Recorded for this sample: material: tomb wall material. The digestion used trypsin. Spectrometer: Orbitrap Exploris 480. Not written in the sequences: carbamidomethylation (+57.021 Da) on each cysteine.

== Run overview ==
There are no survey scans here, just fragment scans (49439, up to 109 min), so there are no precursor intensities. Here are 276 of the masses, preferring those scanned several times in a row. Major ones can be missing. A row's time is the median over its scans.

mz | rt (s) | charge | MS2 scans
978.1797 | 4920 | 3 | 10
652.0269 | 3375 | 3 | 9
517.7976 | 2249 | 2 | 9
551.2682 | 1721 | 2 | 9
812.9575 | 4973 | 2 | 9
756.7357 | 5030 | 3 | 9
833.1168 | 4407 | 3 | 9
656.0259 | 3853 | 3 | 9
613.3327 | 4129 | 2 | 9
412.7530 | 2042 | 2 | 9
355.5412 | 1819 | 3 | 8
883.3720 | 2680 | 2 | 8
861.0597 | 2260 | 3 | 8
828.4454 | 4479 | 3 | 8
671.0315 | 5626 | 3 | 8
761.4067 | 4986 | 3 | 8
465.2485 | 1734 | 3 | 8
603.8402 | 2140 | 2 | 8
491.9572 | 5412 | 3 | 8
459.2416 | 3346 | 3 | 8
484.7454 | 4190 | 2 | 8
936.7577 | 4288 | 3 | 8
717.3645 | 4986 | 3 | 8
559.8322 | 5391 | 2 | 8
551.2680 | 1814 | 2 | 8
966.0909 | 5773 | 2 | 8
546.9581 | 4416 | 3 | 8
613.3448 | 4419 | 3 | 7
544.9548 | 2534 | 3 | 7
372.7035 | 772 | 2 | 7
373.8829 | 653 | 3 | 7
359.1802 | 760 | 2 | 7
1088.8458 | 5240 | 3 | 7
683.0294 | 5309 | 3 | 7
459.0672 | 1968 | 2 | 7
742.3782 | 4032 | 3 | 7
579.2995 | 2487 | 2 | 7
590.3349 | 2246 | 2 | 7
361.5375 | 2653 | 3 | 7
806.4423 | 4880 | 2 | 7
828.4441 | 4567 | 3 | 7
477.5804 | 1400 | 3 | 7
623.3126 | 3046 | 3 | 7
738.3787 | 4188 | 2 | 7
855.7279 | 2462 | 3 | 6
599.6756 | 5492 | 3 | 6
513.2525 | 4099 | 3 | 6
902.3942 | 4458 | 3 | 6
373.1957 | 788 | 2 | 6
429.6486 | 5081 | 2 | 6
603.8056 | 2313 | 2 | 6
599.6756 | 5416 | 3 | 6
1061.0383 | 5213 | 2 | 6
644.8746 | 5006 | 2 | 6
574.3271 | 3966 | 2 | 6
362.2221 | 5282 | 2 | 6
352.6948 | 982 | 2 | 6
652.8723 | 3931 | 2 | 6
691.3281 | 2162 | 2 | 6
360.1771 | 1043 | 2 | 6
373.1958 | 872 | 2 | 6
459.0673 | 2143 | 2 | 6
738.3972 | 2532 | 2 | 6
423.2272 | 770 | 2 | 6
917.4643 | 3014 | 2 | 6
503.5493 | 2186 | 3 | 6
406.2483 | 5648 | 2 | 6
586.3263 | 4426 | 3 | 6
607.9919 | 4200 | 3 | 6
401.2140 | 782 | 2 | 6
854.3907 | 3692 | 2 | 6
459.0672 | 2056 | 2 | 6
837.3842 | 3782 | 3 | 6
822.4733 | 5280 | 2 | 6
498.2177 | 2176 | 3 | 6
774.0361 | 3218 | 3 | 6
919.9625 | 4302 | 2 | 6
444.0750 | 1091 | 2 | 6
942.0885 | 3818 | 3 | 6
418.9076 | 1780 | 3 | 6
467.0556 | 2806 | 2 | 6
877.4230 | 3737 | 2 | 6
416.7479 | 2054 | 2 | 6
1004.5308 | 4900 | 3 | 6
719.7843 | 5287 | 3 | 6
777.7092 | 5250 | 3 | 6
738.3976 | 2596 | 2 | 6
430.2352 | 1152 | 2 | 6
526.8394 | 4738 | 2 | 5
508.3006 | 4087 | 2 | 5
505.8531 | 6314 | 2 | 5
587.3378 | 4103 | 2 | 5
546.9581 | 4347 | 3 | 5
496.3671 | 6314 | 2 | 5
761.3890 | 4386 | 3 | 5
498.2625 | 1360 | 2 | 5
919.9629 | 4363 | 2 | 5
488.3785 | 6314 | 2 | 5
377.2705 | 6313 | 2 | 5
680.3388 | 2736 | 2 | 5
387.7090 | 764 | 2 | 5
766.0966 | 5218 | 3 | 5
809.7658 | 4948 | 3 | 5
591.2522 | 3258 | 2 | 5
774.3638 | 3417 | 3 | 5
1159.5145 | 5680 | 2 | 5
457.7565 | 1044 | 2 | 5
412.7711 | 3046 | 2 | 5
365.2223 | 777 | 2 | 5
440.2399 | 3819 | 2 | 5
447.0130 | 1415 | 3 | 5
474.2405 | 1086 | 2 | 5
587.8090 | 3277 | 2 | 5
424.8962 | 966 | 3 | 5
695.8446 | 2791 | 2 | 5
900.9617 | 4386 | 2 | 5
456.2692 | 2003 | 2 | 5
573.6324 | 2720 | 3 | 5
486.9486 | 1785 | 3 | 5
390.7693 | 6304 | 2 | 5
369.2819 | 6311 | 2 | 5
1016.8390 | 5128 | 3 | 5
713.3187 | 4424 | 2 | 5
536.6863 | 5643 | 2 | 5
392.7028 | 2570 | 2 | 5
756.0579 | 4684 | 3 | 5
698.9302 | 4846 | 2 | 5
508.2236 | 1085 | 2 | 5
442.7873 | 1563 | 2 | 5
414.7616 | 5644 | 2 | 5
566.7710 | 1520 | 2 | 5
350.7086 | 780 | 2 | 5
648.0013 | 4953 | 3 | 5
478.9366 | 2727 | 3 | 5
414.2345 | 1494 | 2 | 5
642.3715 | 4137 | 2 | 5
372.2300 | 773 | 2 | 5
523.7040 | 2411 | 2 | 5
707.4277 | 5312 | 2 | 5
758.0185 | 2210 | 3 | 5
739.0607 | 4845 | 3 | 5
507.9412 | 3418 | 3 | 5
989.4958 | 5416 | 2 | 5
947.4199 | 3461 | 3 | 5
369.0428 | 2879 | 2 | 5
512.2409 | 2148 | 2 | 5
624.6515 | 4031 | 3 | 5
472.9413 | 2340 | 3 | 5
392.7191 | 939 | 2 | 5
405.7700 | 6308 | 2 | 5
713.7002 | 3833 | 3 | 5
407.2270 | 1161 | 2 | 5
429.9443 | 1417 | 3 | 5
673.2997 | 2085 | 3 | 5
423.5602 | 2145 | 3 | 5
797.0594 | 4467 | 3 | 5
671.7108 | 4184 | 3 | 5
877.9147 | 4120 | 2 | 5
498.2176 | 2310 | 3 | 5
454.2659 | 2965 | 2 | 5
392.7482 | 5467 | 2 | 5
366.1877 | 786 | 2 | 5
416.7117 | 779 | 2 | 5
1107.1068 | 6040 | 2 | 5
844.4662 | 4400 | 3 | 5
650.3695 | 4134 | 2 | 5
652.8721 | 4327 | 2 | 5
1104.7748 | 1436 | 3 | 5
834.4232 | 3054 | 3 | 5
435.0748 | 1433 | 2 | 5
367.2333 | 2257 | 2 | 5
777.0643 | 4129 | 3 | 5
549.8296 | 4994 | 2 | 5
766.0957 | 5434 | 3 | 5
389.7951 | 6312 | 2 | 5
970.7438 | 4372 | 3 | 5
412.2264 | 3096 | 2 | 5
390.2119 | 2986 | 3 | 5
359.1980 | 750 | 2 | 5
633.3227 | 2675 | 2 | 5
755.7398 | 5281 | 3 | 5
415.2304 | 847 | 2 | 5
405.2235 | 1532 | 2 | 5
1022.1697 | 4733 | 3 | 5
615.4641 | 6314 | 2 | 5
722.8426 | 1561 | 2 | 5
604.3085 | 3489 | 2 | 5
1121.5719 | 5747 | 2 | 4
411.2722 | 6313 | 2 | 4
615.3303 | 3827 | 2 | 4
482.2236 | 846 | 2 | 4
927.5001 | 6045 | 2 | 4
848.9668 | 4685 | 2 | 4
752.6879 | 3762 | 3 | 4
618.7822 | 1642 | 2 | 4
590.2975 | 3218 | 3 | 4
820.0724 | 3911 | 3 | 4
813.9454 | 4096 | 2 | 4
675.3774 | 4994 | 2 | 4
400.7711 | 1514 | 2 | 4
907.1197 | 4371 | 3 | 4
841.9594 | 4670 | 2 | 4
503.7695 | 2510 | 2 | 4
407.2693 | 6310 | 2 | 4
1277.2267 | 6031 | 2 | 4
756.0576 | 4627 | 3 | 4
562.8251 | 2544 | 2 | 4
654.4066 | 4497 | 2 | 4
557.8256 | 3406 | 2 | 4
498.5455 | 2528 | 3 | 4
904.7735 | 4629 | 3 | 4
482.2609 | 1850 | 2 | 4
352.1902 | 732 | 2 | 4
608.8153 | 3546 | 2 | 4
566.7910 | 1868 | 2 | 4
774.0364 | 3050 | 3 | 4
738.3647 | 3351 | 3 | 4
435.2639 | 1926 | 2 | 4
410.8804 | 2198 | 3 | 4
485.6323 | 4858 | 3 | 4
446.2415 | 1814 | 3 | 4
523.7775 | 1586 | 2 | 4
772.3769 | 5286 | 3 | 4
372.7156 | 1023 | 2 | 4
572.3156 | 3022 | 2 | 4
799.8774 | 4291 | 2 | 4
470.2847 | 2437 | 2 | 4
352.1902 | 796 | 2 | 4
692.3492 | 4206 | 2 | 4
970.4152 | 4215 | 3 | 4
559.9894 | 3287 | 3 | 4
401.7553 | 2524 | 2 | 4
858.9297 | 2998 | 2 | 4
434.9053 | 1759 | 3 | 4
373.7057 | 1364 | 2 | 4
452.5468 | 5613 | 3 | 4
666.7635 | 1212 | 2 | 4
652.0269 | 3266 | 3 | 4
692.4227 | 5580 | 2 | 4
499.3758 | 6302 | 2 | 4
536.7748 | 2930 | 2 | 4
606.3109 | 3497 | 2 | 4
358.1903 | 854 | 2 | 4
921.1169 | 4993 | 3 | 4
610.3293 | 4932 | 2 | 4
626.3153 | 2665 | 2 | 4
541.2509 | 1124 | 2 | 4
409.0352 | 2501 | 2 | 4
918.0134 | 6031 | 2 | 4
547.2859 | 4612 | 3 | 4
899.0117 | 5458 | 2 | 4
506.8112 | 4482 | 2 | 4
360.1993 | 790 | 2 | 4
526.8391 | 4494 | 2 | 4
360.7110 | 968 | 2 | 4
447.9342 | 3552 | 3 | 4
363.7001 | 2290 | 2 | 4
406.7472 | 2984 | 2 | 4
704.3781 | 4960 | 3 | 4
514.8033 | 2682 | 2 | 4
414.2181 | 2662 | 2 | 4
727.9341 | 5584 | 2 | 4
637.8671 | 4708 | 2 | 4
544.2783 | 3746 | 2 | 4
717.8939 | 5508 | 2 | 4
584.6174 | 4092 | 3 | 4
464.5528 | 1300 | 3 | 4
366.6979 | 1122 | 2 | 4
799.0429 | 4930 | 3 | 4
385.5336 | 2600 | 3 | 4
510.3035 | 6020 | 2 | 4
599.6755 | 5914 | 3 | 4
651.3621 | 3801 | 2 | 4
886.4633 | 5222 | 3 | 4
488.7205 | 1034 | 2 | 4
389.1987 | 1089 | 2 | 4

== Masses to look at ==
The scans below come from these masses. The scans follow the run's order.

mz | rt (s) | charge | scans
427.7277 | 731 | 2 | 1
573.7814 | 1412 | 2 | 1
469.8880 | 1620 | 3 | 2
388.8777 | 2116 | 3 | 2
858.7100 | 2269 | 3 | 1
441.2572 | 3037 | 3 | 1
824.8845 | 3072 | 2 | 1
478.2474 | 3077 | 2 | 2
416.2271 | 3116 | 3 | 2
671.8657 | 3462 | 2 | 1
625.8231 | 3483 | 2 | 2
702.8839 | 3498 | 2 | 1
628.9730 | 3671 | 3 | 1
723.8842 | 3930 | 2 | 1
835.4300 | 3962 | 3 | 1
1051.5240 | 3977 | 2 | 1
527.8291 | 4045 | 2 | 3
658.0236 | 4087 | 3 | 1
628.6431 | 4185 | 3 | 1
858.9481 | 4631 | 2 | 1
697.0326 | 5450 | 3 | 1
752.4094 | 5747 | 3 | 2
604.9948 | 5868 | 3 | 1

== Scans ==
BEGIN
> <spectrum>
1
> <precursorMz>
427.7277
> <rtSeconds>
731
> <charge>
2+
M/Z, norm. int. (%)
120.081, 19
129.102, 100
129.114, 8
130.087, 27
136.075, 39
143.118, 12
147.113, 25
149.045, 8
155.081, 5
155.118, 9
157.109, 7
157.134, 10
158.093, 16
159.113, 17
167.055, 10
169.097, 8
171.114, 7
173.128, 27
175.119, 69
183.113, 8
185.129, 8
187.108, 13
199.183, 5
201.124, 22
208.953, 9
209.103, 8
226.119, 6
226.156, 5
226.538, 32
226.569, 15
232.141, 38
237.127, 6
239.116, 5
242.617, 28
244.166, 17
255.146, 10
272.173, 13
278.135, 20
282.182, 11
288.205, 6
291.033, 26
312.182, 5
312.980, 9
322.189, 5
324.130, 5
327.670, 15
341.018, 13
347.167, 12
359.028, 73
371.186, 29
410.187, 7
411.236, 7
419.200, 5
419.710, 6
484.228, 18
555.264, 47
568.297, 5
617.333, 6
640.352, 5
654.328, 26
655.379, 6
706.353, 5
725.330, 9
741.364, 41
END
First choice: ISVAHDGR
P(correct): 0.99
Next best: nothing close
Matched peaks:
| m/z | ion |
|---|---|
| 129.114 | imm R |
| 157.109 | y(1)-H2O |
| 158.093 | y(1)-NH3 |
| 173.128 | a(2) |
| 175.119 | y(1) |
| 183.113 | b(2)-H2O |
| 201.124 | b(2) |
| 232.141 | y(2) |
| 242.617 | y(4)++ |
| 278.135 | y(5)++ |
| 282.182 | b(3)-H2O |
| 324.130 | internal-AHD |
| 327.670 | y(6)++ |
| 347.167 | y(3) |
| 371.186 | y(7)++ |
| 484.228 | y(4) |
| 555.264 | y(5) |
| 654.328 | y(6) |
| 741.364 | y(7) |

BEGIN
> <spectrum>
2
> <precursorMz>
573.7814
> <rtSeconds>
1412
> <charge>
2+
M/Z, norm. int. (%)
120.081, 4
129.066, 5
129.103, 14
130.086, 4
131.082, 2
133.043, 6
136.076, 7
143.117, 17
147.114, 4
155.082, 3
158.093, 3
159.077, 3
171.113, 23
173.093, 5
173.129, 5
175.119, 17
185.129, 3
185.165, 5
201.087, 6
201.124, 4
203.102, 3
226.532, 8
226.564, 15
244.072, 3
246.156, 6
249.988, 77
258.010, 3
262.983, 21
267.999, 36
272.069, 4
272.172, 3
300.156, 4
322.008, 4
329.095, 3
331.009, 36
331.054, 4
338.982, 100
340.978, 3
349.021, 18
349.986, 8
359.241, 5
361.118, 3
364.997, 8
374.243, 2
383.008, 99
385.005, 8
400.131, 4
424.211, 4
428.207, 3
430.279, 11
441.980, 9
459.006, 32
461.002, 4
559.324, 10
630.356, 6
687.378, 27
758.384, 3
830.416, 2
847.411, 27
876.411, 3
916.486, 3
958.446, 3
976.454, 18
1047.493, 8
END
First choice: VAECGAEALAR
P(correct): 0.99
Next best: nothing close
Matched peaks:
| m/z | ion |
|---|---|
| 133.043 | imm C(cam) |
| 143.117 | a(2) |
| 158.093 | y(1)-NH3 |
| 171.113 | b(2) |
| 175.119 | y(1) |
| 246.156 | y(2) |
| 300.156 | b(3) |
| 359.241 | y(3) |
| 361.118 | internal-AEC |
| 424.211 | y(8)++ |
| 430.279 | y(4) |
| 559.324 | y(5) |
| 630.356 | y(6) |
| 687.378 | y(7) |
| 847.411 | y(8) |
| 958.446 | y(9)-H2O |
| 976.454 | y(9) |
| 1047.493 | y(10) |

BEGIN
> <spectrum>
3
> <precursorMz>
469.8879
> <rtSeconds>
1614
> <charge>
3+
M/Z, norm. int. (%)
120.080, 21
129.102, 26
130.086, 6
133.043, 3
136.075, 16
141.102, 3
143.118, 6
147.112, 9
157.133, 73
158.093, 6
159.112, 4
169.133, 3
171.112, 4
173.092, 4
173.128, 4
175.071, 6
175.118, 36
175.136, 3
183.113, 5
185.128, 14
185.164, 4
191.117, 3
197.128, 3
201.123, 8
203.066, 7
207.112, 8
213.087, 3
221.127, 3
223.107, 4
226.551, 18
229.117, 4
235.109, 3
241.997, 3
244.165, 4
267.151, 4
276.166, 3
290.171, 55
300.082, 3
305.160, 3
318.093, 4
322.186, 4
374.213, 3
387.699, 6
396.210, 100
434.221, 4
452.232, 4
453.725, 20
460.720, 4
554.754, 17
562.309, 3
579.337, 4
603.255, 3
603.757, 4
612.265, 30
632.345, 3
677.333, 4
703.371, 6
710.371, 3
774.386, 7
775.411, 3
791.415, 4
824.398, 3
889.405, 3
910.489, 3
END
First choice: ALDSDDPDFRTR
P(correct): 0.99
Next best: nothing close
Matched peaks:
| m/z | ion |
|---|---|
| 120.080 | imm F |
| 157.133 | a(2) |
| 158.093 | y(1)-NH3 |
| 175.071 | internal-DS-CO |
| 175.118 | y(1) |
| 185.128 | b(2) |
| 201.123 | internal-LD-CO |
| 203.066 | internal-DS |
| 213.087 | internal-DP |
| 229.117 | internal-LD |
| 276.166 | y(2) |
| 290.171 | y(4)++ |
| 300.082 | internal-DSD-H2O |
| 318.093 | internal-DSD |
| 387.699 | y(6)-NH3++ |
| 396.210 | y(6)++ |
| 453.725 | y(7)++ |
| 554.754 | y(9)++ |
| 562.309 | y(4)-NH3 |
| 579.337 | y(4) |
| 603.255 | y(10)-H2O++ |
| 603.757 | y(10)-NH3++ |
| 612.265 | y(10)++ |
| 677.333 | y(5)-NH3 |
| 774.386 | y(6)-NH3 |
| 791.415 | y(6) |
| 889.405 | y(7)-NH3 |

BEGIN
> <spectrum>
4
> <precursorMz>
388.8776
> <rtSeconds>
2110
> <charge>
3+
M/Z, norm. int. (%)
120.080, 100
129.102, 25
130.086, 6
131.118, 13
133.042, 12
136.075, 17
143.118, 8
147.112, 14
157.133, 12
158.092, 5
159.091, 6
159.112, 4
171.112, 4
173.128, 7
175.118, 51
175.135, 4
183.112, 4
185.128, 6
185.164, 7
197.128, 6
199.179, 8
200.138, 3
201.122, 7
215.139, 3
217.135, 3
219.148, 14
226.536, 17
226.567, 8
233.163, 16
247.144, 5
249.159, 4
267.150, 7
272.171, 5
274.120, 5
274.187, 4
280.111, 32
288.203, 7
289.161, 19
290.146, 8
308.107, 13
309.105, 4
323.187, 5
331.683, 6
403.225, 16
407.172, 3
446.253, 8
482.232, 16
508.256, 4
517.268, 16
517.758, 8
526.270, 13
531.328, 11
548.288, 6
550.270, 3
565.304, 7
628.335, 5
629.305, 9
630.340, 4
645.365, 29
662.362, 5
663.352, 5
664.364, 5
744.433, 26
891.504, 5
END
First choice: ICFVNKLDR
P(correct): 0.99
Next best: nothing close
Matched peaks:
| m/z | ion |
|---|---|
| 120.080 | imm F |
| 133.042 | imm C(cam) |
| 158.092 | y(1)-NH3 |
| 175.118 | y(1) |
| 219.148 | internal-FV-CO |
| 247.144 | internal-FV |
| 274.120 | b(2) |
| 280.111 | internal-CF-CO |
| 290.146 | y(2) |
| 308.107 | internal-CF |
| 323.187 | y(5)++ |
| 403.225 | y(3) |
| 407.172 | internal-CFV |
| 446.253 | y(7)++ |
| 517.268 | y(8)-H2O++ |
| 517.758 | y(8)-NH3++ |
| 526.270 | y(8)++ |
| 531.328 | y(4) |
| 628.335 | y(5)-NH3 |
| 645.365 | y(5) |
| 744.433 | y(6) |
| 891.504 | y(7) |

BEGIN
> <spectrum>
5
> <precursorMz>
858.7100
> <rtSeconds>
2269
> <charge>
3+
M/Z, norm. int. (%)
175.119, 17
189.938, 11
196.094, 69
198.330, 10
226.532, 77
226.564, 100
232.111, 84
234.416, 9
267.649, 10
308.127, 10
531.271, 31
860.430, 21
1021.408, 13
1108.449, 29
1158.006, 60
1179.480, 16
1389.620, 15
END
First choice: CVPCRPCGPTPLASSCNEPCVR
P(correct): 0.90
Next best: nothing close
Matched peaks:
| m/z | ion |
|---|---|
| 175.119 | y(1) |
| 232.111 | a(2) |
| 531.271 | y(4) |
| 1021.408 | y(8) |
| 1108.449 | y(9) |
| 1158.006 | y(20)++ |
| 1179.480 | y(10) |
| 1389.620 | y(12) |

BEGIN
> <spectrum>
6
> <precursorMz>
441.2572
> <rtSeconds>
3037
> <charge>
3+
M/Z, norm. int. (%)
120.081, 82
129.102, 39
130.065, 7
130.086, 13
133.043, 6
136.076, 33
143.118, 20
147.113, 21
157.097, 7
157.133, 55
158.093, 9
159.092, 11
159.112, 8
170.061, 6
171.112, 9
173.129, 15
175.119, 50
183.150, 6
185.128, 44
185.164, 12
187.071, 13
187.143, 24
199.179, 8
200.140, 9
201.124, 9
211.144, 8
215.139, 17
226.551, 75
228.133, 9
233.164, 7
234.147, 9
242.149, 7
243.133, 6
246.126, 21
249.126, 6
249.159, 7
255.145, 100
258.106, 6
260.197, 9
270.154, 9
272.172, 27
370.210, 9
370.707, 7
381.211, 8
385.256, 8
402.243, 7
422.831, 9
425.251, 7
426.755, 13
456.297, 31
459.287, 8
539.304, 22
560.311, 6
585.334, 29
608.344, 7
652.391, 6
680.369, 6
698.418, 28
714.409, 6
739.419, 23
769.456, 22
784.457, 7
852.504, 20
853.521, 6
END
First choice: LAEGVLSLHAVGR
P(correct): 0.99
Next best: nothing close
Matched peaks:
| m/z | ion |
|---|---|
| 157.133 | a(2) |
| 158.093 | y(1)-NH3 |
| 175.119 | y(1) |
| 185.128 | b(2) |
| 228.133 | internal-AVG |
| 258.106 | internal-AEG |
| 270.154 | y(5)++ |
| 370.210 | y(7)++ |
| 402.243 | y(4) |
| 426.755 | y(8)++ |
| 539.304 | y(5) |
| 560.311 | y(11)-H2O++ |
| 652.391 | y(6) |
| 739.419 | y(7) |
| 852.504 | y(8) |

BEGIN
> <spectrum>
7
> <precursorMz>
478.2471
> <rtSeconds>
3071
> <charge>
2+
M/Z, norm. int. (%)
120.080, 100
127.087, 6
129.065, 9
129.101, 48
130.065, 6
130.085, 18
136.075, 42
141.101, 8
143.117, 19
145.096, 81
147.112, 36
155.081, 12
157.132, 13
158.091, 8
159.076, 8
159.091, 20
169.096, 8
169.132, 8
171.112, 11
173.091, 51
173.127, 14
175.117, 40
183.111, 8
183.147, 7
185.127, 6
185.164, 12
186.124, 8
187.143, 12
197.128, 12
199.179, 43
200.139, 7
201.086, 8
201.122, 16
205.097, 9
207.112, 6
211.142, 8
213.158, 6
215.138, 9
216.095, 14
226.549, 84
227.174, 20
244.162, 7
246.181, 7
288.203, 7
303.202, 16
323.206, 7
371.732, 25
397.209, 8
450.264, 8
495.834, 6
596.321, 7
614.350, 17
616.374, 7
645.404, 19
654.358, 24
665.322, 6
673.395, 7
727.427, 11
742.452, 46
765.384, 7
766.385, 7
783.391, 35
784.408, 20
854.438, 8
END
First choice: TAEGFFGVK
P(correct): 0.99
Next best: nothing close
Matched peaks:
| m/z | ion |
|---|---|
| 120.080 | imm F |
| 129.101 | y(1)-H2O |
| 130.085 | y(1)-NH3 |
| 145.096 | a(2) |
| 147.112 | y(1) |
| 155.081 | b(2)-H2O |
| 173.091 | b(2) |
| 246.181 | y(2) |
| 303.202 | y(3) |
| 450.264 | y(4) |
| 654.358 | y(6) |
| 765.384 | y(7)-H2O |
| 783.391 | y(7) |
| 854.438 | y(8) |

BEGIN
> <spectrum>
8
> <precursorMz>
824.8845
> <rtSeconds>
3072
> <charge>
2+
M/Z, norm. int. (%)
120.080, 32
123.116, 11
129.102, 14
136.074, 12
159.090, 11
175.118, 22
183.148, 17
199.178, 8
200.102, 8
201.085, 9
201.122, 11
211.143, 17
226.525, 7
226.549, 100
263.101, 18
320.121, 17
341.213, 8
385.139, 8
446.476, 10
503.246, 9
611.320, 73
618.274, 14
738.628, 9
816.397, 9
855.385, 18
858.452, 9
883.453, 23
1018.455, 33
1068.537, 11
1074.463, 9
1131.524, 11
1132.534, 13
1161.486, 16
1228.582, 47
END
First choice: FDGTPLYEDPNPQR
P(correct): 0.99
Next best: nothing close
Matched peaks:
| m/z | ion |
|---|---|
| 120.080 | imm F |
| 136.074 | imm Y |
| 175.118 | y(1) |
| 183.148 | internal-PL-CO |
| 211.143 | internal-PL |
| 263.101 | b(2) |
| 320.121 | b(3) |
| 503.246 | internal-PLYE |
| 611.320 | y(5) |
| 618.274 | internal-PLYED |
| 855.385 | y(7) |
| 1018.455 | y(8) |
| 1131.524 | y(9) |
| 1132.534 | y(9) M+1 |
| 1228.582 | y(10) |

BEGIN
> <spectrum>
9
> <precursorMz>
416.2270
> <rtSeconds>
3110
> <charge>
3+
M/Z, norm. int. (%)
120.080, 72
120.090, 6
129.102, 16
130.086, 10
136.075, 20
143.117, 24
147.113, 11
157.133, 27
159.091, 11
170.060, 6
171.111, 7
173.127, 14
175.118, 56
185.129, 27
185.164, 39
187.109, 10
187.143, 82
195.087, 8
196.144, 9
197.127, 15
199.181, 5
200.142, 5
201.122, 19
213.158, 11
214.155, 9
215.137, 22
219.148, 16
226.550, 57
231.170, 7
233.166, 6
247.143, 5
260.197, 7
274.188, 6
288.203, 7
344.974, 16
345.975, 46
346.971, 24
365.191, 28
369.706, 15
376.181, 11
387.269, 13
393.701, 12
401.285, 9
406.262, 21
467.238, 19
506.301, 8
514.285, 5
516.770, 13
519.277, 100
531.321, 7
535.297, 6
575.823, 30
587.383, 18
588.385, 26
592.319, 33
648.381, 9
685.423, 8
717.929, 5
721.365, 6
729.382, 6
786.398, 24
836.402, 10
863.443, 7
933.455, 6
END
First choice: TLVFGHGFNVR
P(correct): 0.99
Next best: nothing close
Matched peaks:
| m/z | ion |
|---|---|
| 120.080 | imm F |
| 175.118 | y(1) |
| 187.143 | a(2) |
| 197.127 | b(2)-H2O |
| 215.137 | b(2) |
| 274.188 | y(2) |
| 365.191 | y(6)++ |
| 393.701 | y(7)++ |
| 467.238 | y(8)++ |
| 516.770 | y(9)++ |
| 535.297 | y(4) |
| 592.319 | y(5) |
| 729.382 | y(6) |
| 786.398 | y(7) |
| 933.455 | y(8) |

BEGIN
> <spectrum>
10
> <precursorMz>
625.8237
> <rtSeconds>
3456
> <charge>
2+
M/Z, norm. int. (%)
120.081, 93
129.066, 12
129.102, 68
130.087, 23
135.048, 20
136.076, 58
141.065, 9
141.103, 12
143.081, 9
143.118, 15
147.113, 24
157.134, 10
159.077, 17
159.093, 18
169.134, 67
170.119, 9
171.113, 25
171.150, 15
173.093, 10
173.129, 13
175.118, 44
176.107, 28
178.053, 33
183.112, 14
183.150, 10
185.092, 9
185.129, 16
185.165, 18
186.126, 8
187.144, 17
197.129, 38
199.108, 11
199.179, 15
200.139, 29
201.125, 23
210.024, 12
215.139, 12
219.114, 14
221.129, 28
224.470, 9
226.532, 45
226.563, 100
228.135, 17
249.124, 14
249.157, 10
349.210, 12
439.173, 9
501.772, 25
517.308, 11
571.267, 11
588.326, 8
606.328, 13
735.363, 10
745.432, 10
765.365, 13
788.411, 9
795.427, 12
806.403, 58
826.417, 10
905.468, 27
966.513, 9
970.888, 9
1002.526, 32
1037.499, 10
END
First choice: FTPVAEWATTK
P(correct): 0.99
Next best: nothing close
Matched peaks:
| m/z | ion |
|---|---|
| 120.081 | imm F |
| 129.102 | y(1)-H2O |
| 130.087 | y(1)-NH3 |
| 147.113 | y(1) |
| 159.093 | imm W |
| 221.129 | a(2) |
| 249.124 | b(2) |
| 349.210 | y(3) |
| 501.772 | y(9)++ |
| 606.328 | y(5) |
| 735.363 | y(6) |
| 806.403 | y(7) |
| 905.468 | y(8) |
| 1002.526 | y(9) |

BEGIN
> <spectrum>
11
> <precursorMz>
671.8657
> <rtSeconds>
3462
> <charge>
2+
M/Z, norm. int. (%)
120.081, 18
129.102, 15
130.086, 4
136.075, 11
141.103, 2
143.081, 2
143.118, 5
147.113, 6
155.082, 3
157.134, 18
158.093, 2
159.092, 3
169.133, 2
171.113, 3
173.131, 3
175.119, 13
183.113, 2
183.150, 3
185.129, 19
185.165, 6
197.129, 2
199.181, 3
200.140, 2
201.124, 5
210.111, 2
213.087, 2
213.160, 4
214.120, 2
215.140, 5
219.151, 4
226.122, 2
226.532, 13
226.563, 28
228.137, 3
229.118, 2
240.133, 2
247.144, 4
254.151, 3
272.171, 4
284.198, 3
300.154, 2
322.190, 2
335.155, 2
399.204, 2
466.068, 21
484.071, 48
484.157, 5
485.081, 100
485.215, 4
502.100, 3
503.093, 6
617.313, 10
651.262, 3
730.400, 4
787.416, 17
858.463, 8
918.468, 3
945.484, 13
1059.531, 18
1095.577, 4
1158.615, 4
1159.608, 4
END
First choice: ALVNSAGIGWAQR
P(correct): 0.99
Next best: nothing close
Matched peaks:
| m/z | ion |
|---|---|
| 157.134 | a(2) |
| 158.093 | y(1)-NH3 |
| 159.092 | imm W |
| 175.119 | y(1) |
| 185.129 | b(2) |
| 284.198 | b(3) |
| 617.313 | y(5) |
| 730.400 | y(6) |
| 787.416 | y(7) |
| 858.463 | y(8) |
| 945.484 | y(9) |
| 1059.531 | y(10) |
| 1158.615 | y(11) |
| 1159.608 | y(11) M+1 |

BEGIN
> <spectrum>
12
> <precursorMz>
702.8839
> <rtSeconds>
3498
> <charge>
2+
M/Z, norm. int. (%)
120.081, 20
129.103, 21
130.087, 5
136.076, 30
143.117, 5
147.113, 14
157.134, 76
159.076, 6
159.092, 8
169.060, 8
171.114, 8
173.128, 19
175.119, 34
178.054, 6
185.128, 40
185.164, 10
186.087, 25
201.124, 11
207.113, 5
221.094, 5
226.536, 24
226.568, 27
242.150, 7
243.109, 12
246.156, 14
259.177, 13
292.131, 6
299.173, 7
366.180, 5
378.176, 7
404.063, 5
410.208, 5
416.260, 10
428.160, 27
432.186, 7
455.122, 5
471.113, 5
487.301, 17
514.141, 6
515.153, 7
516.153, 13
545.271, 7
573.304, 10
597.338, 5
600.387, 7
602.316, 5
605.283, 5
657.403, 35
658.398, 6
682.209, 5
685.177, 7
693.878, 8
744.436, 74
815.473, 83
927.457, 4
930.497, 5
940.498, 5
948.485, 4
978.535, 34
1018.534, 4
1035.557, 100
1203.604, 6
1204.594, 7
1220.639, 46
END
First choice: AIGQGYASGLAGIAR
P(correct): 0.99
Next best: nothing close
Matched peaks:
| m/z | ion |
|---|---|
| 136.076 | imm Y |
| 143.117 | internal-IG-CO |
| 157.134 | a(2) |
| 159.076 | internal-AS |
| 171.114 | internal-IG |
| 175.119 | y(1) |
| 185.128 | b(2) |
| 186.087 | internal-GQ |
| 221.094 | internal-GY |
| 242.150 | b(3) |
| 243.109 | internal-GQG |
| 246.156 | y(2) |
| 292.131 | internal-GYA |
| 299.173 | internal-IGQ |
| 410.208 | b(5)-NH3 |
| 416.260 | y(4) |
| 487.301 | y(5) |
| 573.304 | y(12)-H2O++ |
| 600.387 | y(6) |
| 657.403 | y(7) |
| 693.878 | parent-H2O++ |
| 744.436 | y(8) |
| 815.473 | y(9) |
| 978.535 | y(10) |
| 1018.534 | y(11)-NH3 |
| 1035.557 | y(11) |
| 1203.604 | y(13)-NH3 |
| 1220.639 | y(13) |

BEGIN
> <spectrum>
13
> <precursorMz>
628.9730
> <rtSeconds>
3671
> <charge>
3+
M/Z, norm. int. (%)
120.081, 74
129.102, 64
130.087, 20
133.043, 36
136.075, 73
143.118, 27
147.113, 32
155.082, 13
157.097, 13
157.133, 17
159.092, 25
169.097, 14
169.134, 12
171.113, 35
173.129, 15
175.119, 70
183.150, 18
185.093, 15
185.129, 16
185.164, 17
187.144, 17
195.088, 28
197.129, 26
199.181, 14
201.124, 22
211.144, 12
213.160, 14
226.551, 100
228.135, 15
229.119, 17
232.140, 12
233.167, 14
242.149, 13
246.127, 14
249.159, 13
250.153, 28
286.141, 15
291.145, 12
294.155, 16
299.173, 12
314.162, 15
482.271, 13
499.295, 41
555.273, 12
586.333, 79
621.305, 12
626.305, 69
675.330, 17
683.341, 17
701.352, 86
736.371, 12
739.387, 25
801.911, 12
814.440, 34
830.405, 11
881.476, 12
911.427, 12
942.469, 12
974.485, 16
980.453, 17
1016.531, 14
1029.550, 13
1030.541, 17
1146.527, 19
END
First choice: GHVFNALGDCLDSPGLGR
P(correct): 0.99
Next best: nothing close
Matched peaks:
| m/z | ion |
|---|---|
| 120.081 | imm F |
| 133.043 | imm C(cam) |
| 143.118 | internal-LG-CO |
| 155.082 | internal-PG |
| 157.097 | internal-SP-CO |
| 157.133 | internal-AL-CO |
| 171.113 | internal-LG |
| 175.119 | y(1) |
| 185.093 | internal-SP |
| 185.129 | internal-AL |
| 195.088 | b(2) |
| 201.124 | internal-LD-CO |
| 228.135 | internal-GLG |
| 229.119 | internal-LD |
| 232.140 | y(2) |
| 242.149 | internal-ALG |
| 250.153 | y(5)++ |
| 286.141 | internal-LGD |
| 294.155 | b(3) |
| 299.173 | internal-NAL |
| 482.271 | y(5)-NH3 |
| 499.295 | y(5) |
| 555.273 | b(5) |
| 586.333 | y(6) |
| 621.305 | y(12)-H2O++ |
| 626.305 | b(6) |
| 683.341 | y(7)-H2O |
| 701.352 | y(7) |
| 739.387 | b(7) |
| 814.440 | y(8) |
| 911.427 | b(9) |
| 974.485 | y(9) |
| 1146.527 | y(11) |

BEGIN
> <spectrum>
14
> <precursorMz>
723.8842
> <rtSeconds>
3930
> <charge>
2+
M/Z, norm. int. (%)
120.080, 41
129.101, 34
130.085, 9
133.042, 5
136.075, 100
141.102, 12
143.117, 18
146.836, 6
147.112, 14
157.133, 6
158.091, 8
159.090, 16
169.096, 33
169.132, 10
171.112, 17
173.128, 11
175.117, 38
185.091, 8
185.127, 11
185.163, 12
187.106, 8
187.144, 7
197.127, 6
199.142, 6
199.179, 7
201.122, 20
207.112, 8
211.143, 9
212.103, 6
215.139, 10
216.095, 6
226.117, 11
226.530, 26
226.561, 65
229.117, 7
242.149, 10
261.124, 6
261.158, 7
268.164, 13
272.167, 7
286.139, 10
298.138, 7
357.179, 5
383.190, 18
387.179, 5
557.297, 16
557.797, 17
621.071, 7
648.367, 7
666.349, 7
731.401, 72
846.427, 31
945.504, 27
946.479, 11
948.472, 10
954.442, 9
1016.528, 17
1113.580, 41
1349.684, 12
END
First choice: GLYPAVDPLASTSR
P(correct): 0.99
Next best: nothing close
Matched peaks:
| m/z | ion |
|---|---|
| 136.075 | imm Y |
| 143.117 | a(2) |
| 158.091 | y(1)-NH3 |
| 171.112 | b(2) |
| 175.117 | y(1) |
| 268.164 | internal-PAV |
| 286.139 | internal-AVD |
| 383.190 | internal-PAVD |
| 557.297 | y(11)++ |
| 557.797 | y(11)++ M+1 |
| 731.401 | y(7) |
| 846.427 | y(8) |
| 945.504 | y(9) |
| 1016.528 | y(10) |
| 1113.580 | y(11) |

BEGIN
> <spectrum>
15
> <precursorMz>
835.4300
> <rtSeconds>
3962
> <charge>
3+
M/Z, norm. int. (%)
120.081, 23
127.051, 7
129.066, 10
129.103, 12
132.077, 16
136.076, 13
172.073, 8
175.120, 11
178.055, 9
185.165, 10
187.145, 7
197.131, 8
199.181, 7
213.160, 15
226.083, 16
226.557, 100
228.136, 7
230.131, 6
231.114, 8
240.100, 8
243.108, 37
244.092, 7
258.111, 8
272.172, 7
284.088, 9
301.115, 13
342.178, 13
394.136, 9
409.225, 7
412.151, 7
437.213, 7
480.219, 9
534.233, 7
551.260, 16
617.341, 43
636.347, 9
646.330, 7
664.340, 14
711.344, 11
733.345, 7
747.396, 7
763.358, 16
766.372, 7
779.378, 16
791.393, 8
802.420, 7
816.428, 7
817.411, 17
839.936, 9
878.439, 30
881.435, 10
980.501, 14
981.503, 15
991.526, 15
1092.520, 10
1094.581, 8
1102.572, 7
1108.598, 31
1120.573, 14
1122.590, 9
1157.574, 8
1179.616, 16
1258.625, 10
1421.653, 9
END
First choice: NQVEEIIGQGQQAPSGHIPFTPR isolated at M+1
P(correct): 0.90
Next best: nothing close
Matched peaks:
| m/z | ion |
|---|---|
| 120.081 | imm F |
| 175.120 | y(1) |
| 226.083 | b(2)-NH3 |
| 243.108 | b(2) |
| 272.172 | y(2) |
| 342.178 | b(3) |
| 617.341 | y(5) |
| 878.439 | b(17)-H2O++ |
| 1108.598 | y(10) |
| 1122.590 | y(21)-NH3++ |
| 1179.616 | y(11) |

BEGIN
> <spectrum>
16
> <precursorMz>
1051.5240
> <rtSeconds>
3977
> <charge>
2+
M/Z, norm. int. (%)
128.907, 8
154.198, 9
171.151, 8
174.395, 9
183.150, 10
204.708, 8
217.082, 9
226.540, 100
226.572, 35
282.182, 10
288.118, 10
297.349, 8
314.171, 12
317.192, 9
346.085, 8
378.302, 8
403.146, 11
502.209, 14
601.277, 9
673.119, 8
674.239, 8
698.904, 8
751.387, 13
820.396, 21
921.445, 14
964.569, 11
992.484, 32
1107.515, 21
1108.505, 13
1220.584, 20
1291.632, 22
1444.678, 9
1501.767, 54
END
First choice: VVDTGEPIALDATGPAYDAAR
P(correct): 0.90
Next best: nothing close
Matched peaks:
| m/z | ion |
|---|---|
| 171.151 | a(2) |
| 217.082 | internal-DT |
| 282.182 | internal-PIA |
| 288.118 | internal-TGE |
| 314.171 | b(3) |
| 317.192 | y(3) |
| 403.146 | internal-DTGE |
| 601.277 | b(6) |
| 751.387 | y(15)++ |
| 820.396 | y(8) |
| 921.445 | y(9) |
| 992.484 | y(10) |
| 1107.515 | y(11) |
| 1220.584 | y(12) |
| 1291.632 | y(13) |
| 1501.767 | y(15) |

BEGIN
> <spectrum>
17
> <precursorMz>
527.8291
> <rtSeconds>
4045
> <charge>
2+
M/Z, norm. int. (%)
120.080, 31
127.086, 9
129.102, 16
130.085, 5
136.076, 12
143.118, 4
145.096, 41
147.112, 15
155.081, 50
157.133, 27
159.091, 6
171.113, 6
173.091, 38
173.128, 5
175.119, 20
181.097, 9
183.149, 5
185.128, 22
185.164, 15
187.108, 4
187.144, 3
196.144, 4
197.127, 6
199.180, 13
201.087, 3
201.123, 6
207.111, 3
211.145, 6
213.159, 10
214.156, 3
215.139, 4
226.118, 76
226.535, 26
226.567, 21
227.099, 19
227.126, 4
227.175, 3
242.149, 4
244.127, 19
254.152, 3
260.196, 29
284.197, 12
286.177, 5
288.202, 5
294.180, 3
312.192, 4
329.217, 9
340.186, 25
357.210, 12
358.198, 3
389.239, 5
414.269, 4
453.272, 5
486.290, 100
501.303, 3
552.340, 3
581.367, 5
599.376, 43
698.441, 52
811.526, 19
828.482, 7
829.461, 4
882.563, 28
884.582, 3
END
First choice: ATALVLPELK
P(correct): 0.99
Next best: nothing close
Matched peaks:
| m/z | ion |
|---|---|
| 129.102 | y(1)-H2O |
| 130.085 | y(1)-NH3 |
| 145.096 | a(2) |
| 147.112 | y(1) |
| 155.081 | b(2)-H2O |
| 157.133 | internal-AL-CO |
| 173.091 | b(2) |
| 183.149 | internal-LP-CO |
| 185.128 | internal-AL |
| 185.164 | internal-LV-CO |
| 211.145 | internal-LP |
| 213.159 | internal-LV |
| 226.118 | b(3)-H2O |
| 244.127 | b(3) |
| 260.196 | y(2) |
| 284.197 | internal-ALV |
| 286.177 | internal-TAL |
| 329.217 | a(4) |
| 340.186 | internal-LPE |
| 357.210 | b(4) |
| 389.239 | y(3) |
| 453.272 | internal-LPEL |
| 486.290 | y(4) |
| 581.367 | y(5)-H2O |
| 599.376 | y(5) |
| 698.441 | y(6) |
| 811.526 | y(7) |
| 882.563 | y(8) |

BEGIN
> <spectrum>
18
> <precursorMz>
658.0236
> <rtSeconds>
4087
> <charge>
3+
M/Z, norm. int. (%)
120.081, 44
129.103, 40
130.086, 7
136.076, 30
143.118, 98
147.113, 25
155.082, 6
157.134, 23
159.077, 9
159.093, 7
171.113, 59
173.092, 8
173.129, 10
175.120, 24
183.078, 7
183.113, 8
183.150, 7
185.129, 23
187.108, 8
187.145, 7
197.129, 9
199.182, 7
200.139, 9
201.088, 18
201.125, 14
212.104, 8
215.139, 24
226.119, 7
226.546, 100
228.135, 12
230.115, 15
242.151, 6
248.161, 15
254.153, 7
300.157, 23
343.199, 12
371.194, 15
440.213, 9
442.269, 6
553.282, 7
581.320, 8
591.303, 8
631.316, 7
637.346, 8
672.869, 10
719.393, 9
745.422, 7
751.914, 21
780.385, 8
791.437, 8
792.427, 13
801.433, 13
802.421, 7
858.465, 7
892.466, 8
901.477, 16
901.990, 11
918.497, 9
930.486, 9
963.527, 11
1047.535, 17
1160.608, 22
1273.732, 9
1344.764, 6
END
First choice: AVEAVSAALLEQAKDVETK
P(correct): 0.99
Next best: nothing close
Matched peaks:
| m/z | ion |
|---|---|
| 129.103 | y(1)-H2O |
| 130.086 | y(1)-NH3 |
| 143.118 | a(2) |
| 147.113 | y(1) |
| 171.113 | b(2) |
| 212.104 | internal-SAA-H2O |
| 230.115 | internal-SAA |
| 248.161 | y(2) |
| 300.157 | b(3) |
| 343.199 | a(4) |
| 371.194 | b(4) |
| 591.303 | y(5) |
| 637.346 | y(11)++ |
| 672.869 | y(12)++ |
| 719.393 | y(6) |
| 751.914 | y(14)++ |
| 792.427 | y(15)-H2O++ |
| 801.433 | y(15)++ |
| 892.466 | y(17)-H2O++ |
| 901.477 | y(17)++ |
| 918.497 | y(8) |
| 1047.535 | y(9) |
| 1160.608 | y(10) |
| 1344.764 | y(12) |

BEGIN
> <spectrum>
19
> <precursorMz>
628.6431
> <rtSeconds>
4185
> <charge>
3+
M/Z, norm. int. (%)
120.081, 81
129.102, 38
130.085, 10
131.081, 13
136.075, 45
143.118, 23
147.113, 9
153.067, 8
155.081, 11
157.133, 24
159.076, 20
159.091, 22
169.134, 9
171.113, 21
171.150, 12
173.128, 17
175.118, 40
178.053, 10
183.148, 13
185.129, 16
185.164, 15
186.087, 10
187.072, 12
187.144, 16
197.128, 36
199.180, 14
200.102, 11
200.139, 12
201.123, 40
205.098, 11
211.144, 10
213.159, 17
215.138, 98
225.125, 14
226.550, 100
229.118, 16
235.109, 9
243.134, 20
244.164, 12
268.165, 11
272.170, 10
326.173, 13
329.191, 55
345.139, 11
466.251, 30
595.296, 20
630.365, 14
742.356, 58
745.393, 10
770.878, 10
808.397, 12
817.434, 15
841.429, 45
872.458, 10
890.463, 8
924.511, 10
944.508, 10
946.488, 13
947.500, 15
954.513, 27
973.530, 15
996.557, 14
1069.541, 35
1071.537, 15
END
First choice: ELTGGEDIDIVFEHPGR
P(correct): 0.99
Next best: nothing close
Matched peaks:
| m/z | ion |
|---|---|
| 120.081 | imm F |
| 175.118 | y(1) |
| 215.138 | a(2) |
| 225.125 | b(2)-H2O |
| 243.134 | b(2) |
| 326.173 | b(3)-H2O |
| 329.191 | y(3) |
| 345.139 | internal-TGGE |
| 466.251 | y(4) |
| 595.296 | y(5) |
| 742.356 | y(6) |
| 770.878 | y(14)++ |
| 841.429 | y(7) |
| 954.513 | y(8) |
| 1069.541 | y(9) |

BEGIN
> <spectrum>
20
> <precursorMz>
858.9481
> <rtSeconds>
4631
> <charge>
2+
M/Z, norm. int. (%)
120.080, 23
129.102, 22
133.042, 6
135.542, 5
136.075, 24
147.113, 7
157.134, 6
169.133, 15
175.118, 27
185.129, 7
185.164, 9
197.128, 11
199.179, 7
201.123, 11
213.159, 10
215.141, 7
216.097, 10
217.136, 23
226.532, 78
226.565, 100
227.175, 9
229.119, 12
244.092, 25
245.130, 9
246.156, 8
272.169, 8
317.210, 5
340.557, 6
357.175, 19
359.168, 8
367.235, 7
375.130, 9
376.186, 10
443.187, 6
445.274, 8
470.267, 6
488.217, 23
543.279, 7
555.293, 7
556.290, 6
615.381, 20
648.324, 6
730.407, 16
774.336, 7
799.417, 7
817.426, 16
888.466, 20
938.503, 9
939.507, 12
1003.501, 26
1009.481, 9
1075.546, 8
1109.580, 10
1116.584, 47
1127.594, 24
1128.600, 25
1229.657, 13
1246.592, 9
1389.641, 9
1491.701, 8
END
First choice: LMNELLDASN(+0.98)GLGAAVK
P(correct): 0.98
Next best: nothing close
Matched peaks:
| m/z | ion |
|---|---|
| 129.102 | y(1)-H2O |
| 147.113 | y(1) |
| 217.136 | a(2) |
| 245.130 | b(2) |
| 357.175 | internal-NEL |
| 359.168 | b(3) |
| 375.130 | internal-MNE |
| 445.274 | y(5) |
| 488.217 | b(4) |
| 615.381 | y(7) |
| 730.407 | y(8) |
| 799.417 | y(9)-H2O |
| 817.426 | y(9) |
| 888.466 | y(10) |
| 1003.501 | y(11) |
| 1116.584 | y(12) |
| 1229.657 | y(13) |

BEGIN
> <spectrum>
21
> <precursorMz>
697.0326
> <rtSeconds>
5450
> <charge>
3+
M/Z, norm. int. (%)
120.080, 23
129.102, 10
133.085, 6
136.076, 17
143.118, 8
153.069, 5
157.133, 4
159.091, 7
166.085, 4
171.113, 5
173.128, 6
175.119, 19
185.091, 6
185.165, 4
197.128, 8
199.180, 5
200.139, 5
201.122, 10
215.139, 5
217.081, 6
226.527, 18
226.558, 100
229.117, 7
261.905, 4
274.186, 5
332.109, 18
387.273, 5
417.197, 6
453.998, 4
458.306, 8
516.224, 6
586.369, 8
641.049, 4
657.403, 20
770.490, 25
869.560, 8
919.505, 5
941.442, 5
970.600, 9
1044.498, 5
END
First choice: TDDVAGDGTTTSVVLAQALVR
P(correct): 0.99
Next best: nothing close
Matched peaks:
| m/z | ion |
|---|---|
| 175.119 | y(1) |
| 217.081 | b(2) |
| 274.186 | y(2) |
| 332.109 | b(3) |
| 387.273 | y(3) |
| 458.306 | y(4) |
| 586.369 | y(5) |
| 657.403 | y(6) |
| 770.490 | y(7) |
| 869.560 | y(8) |

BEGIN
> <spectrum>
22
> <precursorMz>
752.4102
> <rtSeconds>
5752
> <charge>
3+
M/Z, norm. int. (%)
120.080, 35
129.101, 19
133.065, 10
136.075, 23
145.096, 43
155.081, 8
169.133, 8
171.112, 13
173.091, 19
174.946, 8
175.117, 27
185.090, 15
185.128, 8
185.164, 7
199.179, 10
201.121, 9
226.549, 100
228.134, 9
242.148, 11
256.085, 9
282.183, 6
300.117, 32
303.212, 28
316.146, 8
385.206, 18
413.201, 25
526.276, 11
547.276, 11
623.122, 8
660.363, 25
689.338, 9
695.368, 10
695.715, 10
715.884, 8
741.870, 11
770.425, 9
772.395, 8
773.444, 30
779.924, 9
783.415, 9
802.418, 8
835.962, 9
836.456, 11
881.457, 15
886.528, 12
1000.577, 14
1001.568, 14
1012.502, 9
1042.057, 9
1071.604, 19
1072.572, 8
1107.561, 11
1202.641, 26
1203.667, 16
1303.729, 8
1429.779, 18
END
First choice: TAPSDILQGAVMANLLLEDKR
P(correct): 0.99
Next best: nothing close
Matched peaks:
| m/z | ion |
|---|---|
| 145.096 | a(2) |
| 155.081 | b(2)-H2O |
| 173.091 | b(2) |
| 175.117 | y(1) |
| 228.134 | internal-GAV |
| 242.148 | a(3) |
| 300.117 | internal-PSD |
| 303.212 | y(2) |
| 316.146 | internal-SDI |
| 413.201 | internal-PSDI |
| 547.276 | y(4) |
| 660.363 | y(5) |
| 770.425 | y(14)-H2O++ |
| 773.444 | y(6) |
| 835.962 | y(15)++ |
| 886.528 | y(7) |
| 1000.577 | y(8) |
| 1042.057 | y(19)++ |
| 1071.604 | y(9) |
| 1202.641 | y(10) |
| 1429.779 | y(13) |

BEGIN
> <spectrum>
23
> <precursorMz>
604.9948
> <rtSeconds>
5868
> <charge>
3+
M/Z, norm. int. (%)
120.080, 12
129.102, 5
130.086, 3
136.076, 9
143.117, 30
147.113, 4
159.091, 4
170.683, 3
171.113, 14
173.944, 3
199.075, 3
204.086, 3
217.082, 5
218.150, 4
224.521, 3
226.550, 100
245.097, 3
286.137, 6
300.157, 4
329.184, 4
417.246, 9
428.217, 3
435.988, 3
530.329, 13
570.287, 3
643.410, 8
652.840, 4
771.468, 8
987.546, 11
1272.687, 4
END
First choice: GIEAAVDAVSEQLLAQAK
P(correct): 0.99
Next best: nothing close
Matched peaks:
| m/z | ion |
|---|---|
| 129.102 | y(1)-H2O |
| 130.086 | y(1)-NH3 |
| 143.117 | a(2) |
| 147.113 | y(1) |
| 171.113 | b(2) |
| 217.082 | internal-SE |
| 218.150 | y(2) |
| 300.157 | b(3) |
| 329.184 | y(3)-NH3 |
| 417.246 | y(4) |
| 530.329 | y(5) |
| 643.410 | y(6) |
| 771.468 | y(7) |
| 987.546 | y(9) |
| 1272.687 | y(12) |

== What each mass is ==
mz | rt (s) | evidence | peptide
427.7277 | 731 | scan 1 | ISVAHDGR
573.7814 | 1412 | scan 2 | VAECGAEALAR
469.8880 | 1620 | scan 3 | ALDSDDPDFRTR
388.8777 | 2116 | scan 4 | ICFVNKLDR
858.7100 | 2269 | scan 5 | CVPCRPCGPTPLASSCNEPCVR
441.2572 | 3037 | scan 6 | LAEGVLSLHAVGR
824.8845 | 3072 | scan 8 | FDGTPLYEDPNPQR
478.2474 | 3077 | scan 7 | TAEGFFGVK
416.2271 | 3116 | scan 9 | TLVFGHGFNVR
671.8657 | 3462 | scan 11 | ALVNSAGIGWAQR
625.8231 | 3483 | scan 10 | FTPVAEWATTK
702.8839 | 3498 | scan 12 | AIGQGYASGLAGIAR
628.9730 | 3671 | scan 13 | GHVFNALGDCLDSPGLGR
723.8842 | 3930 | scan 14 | GLYPAVDPLASTSR
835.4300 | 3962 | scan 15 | NQVEEIIGQGQQAPSGHIPFTPR isolated at M+1
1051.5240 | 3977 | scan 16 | VVDTGEPIALDATGPAYDAAR
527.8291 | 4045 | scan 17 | ATALVLPELK
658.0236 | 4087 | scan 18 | AVEAVSAALLEQAKDVETK
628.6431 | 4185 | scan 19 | ELTGGEDIDIVFEHPGR
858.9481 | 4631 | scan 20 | LMNELLDASN(+0.98)GLGAAVK
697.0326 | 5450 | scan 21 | TDDVAGDGTTTSVVLAQALVR
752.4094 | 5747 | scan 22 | TAPSDILQGAVMANLLLEDKR
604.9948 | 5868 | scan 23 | GIEAAVDAVSEQLLAQAK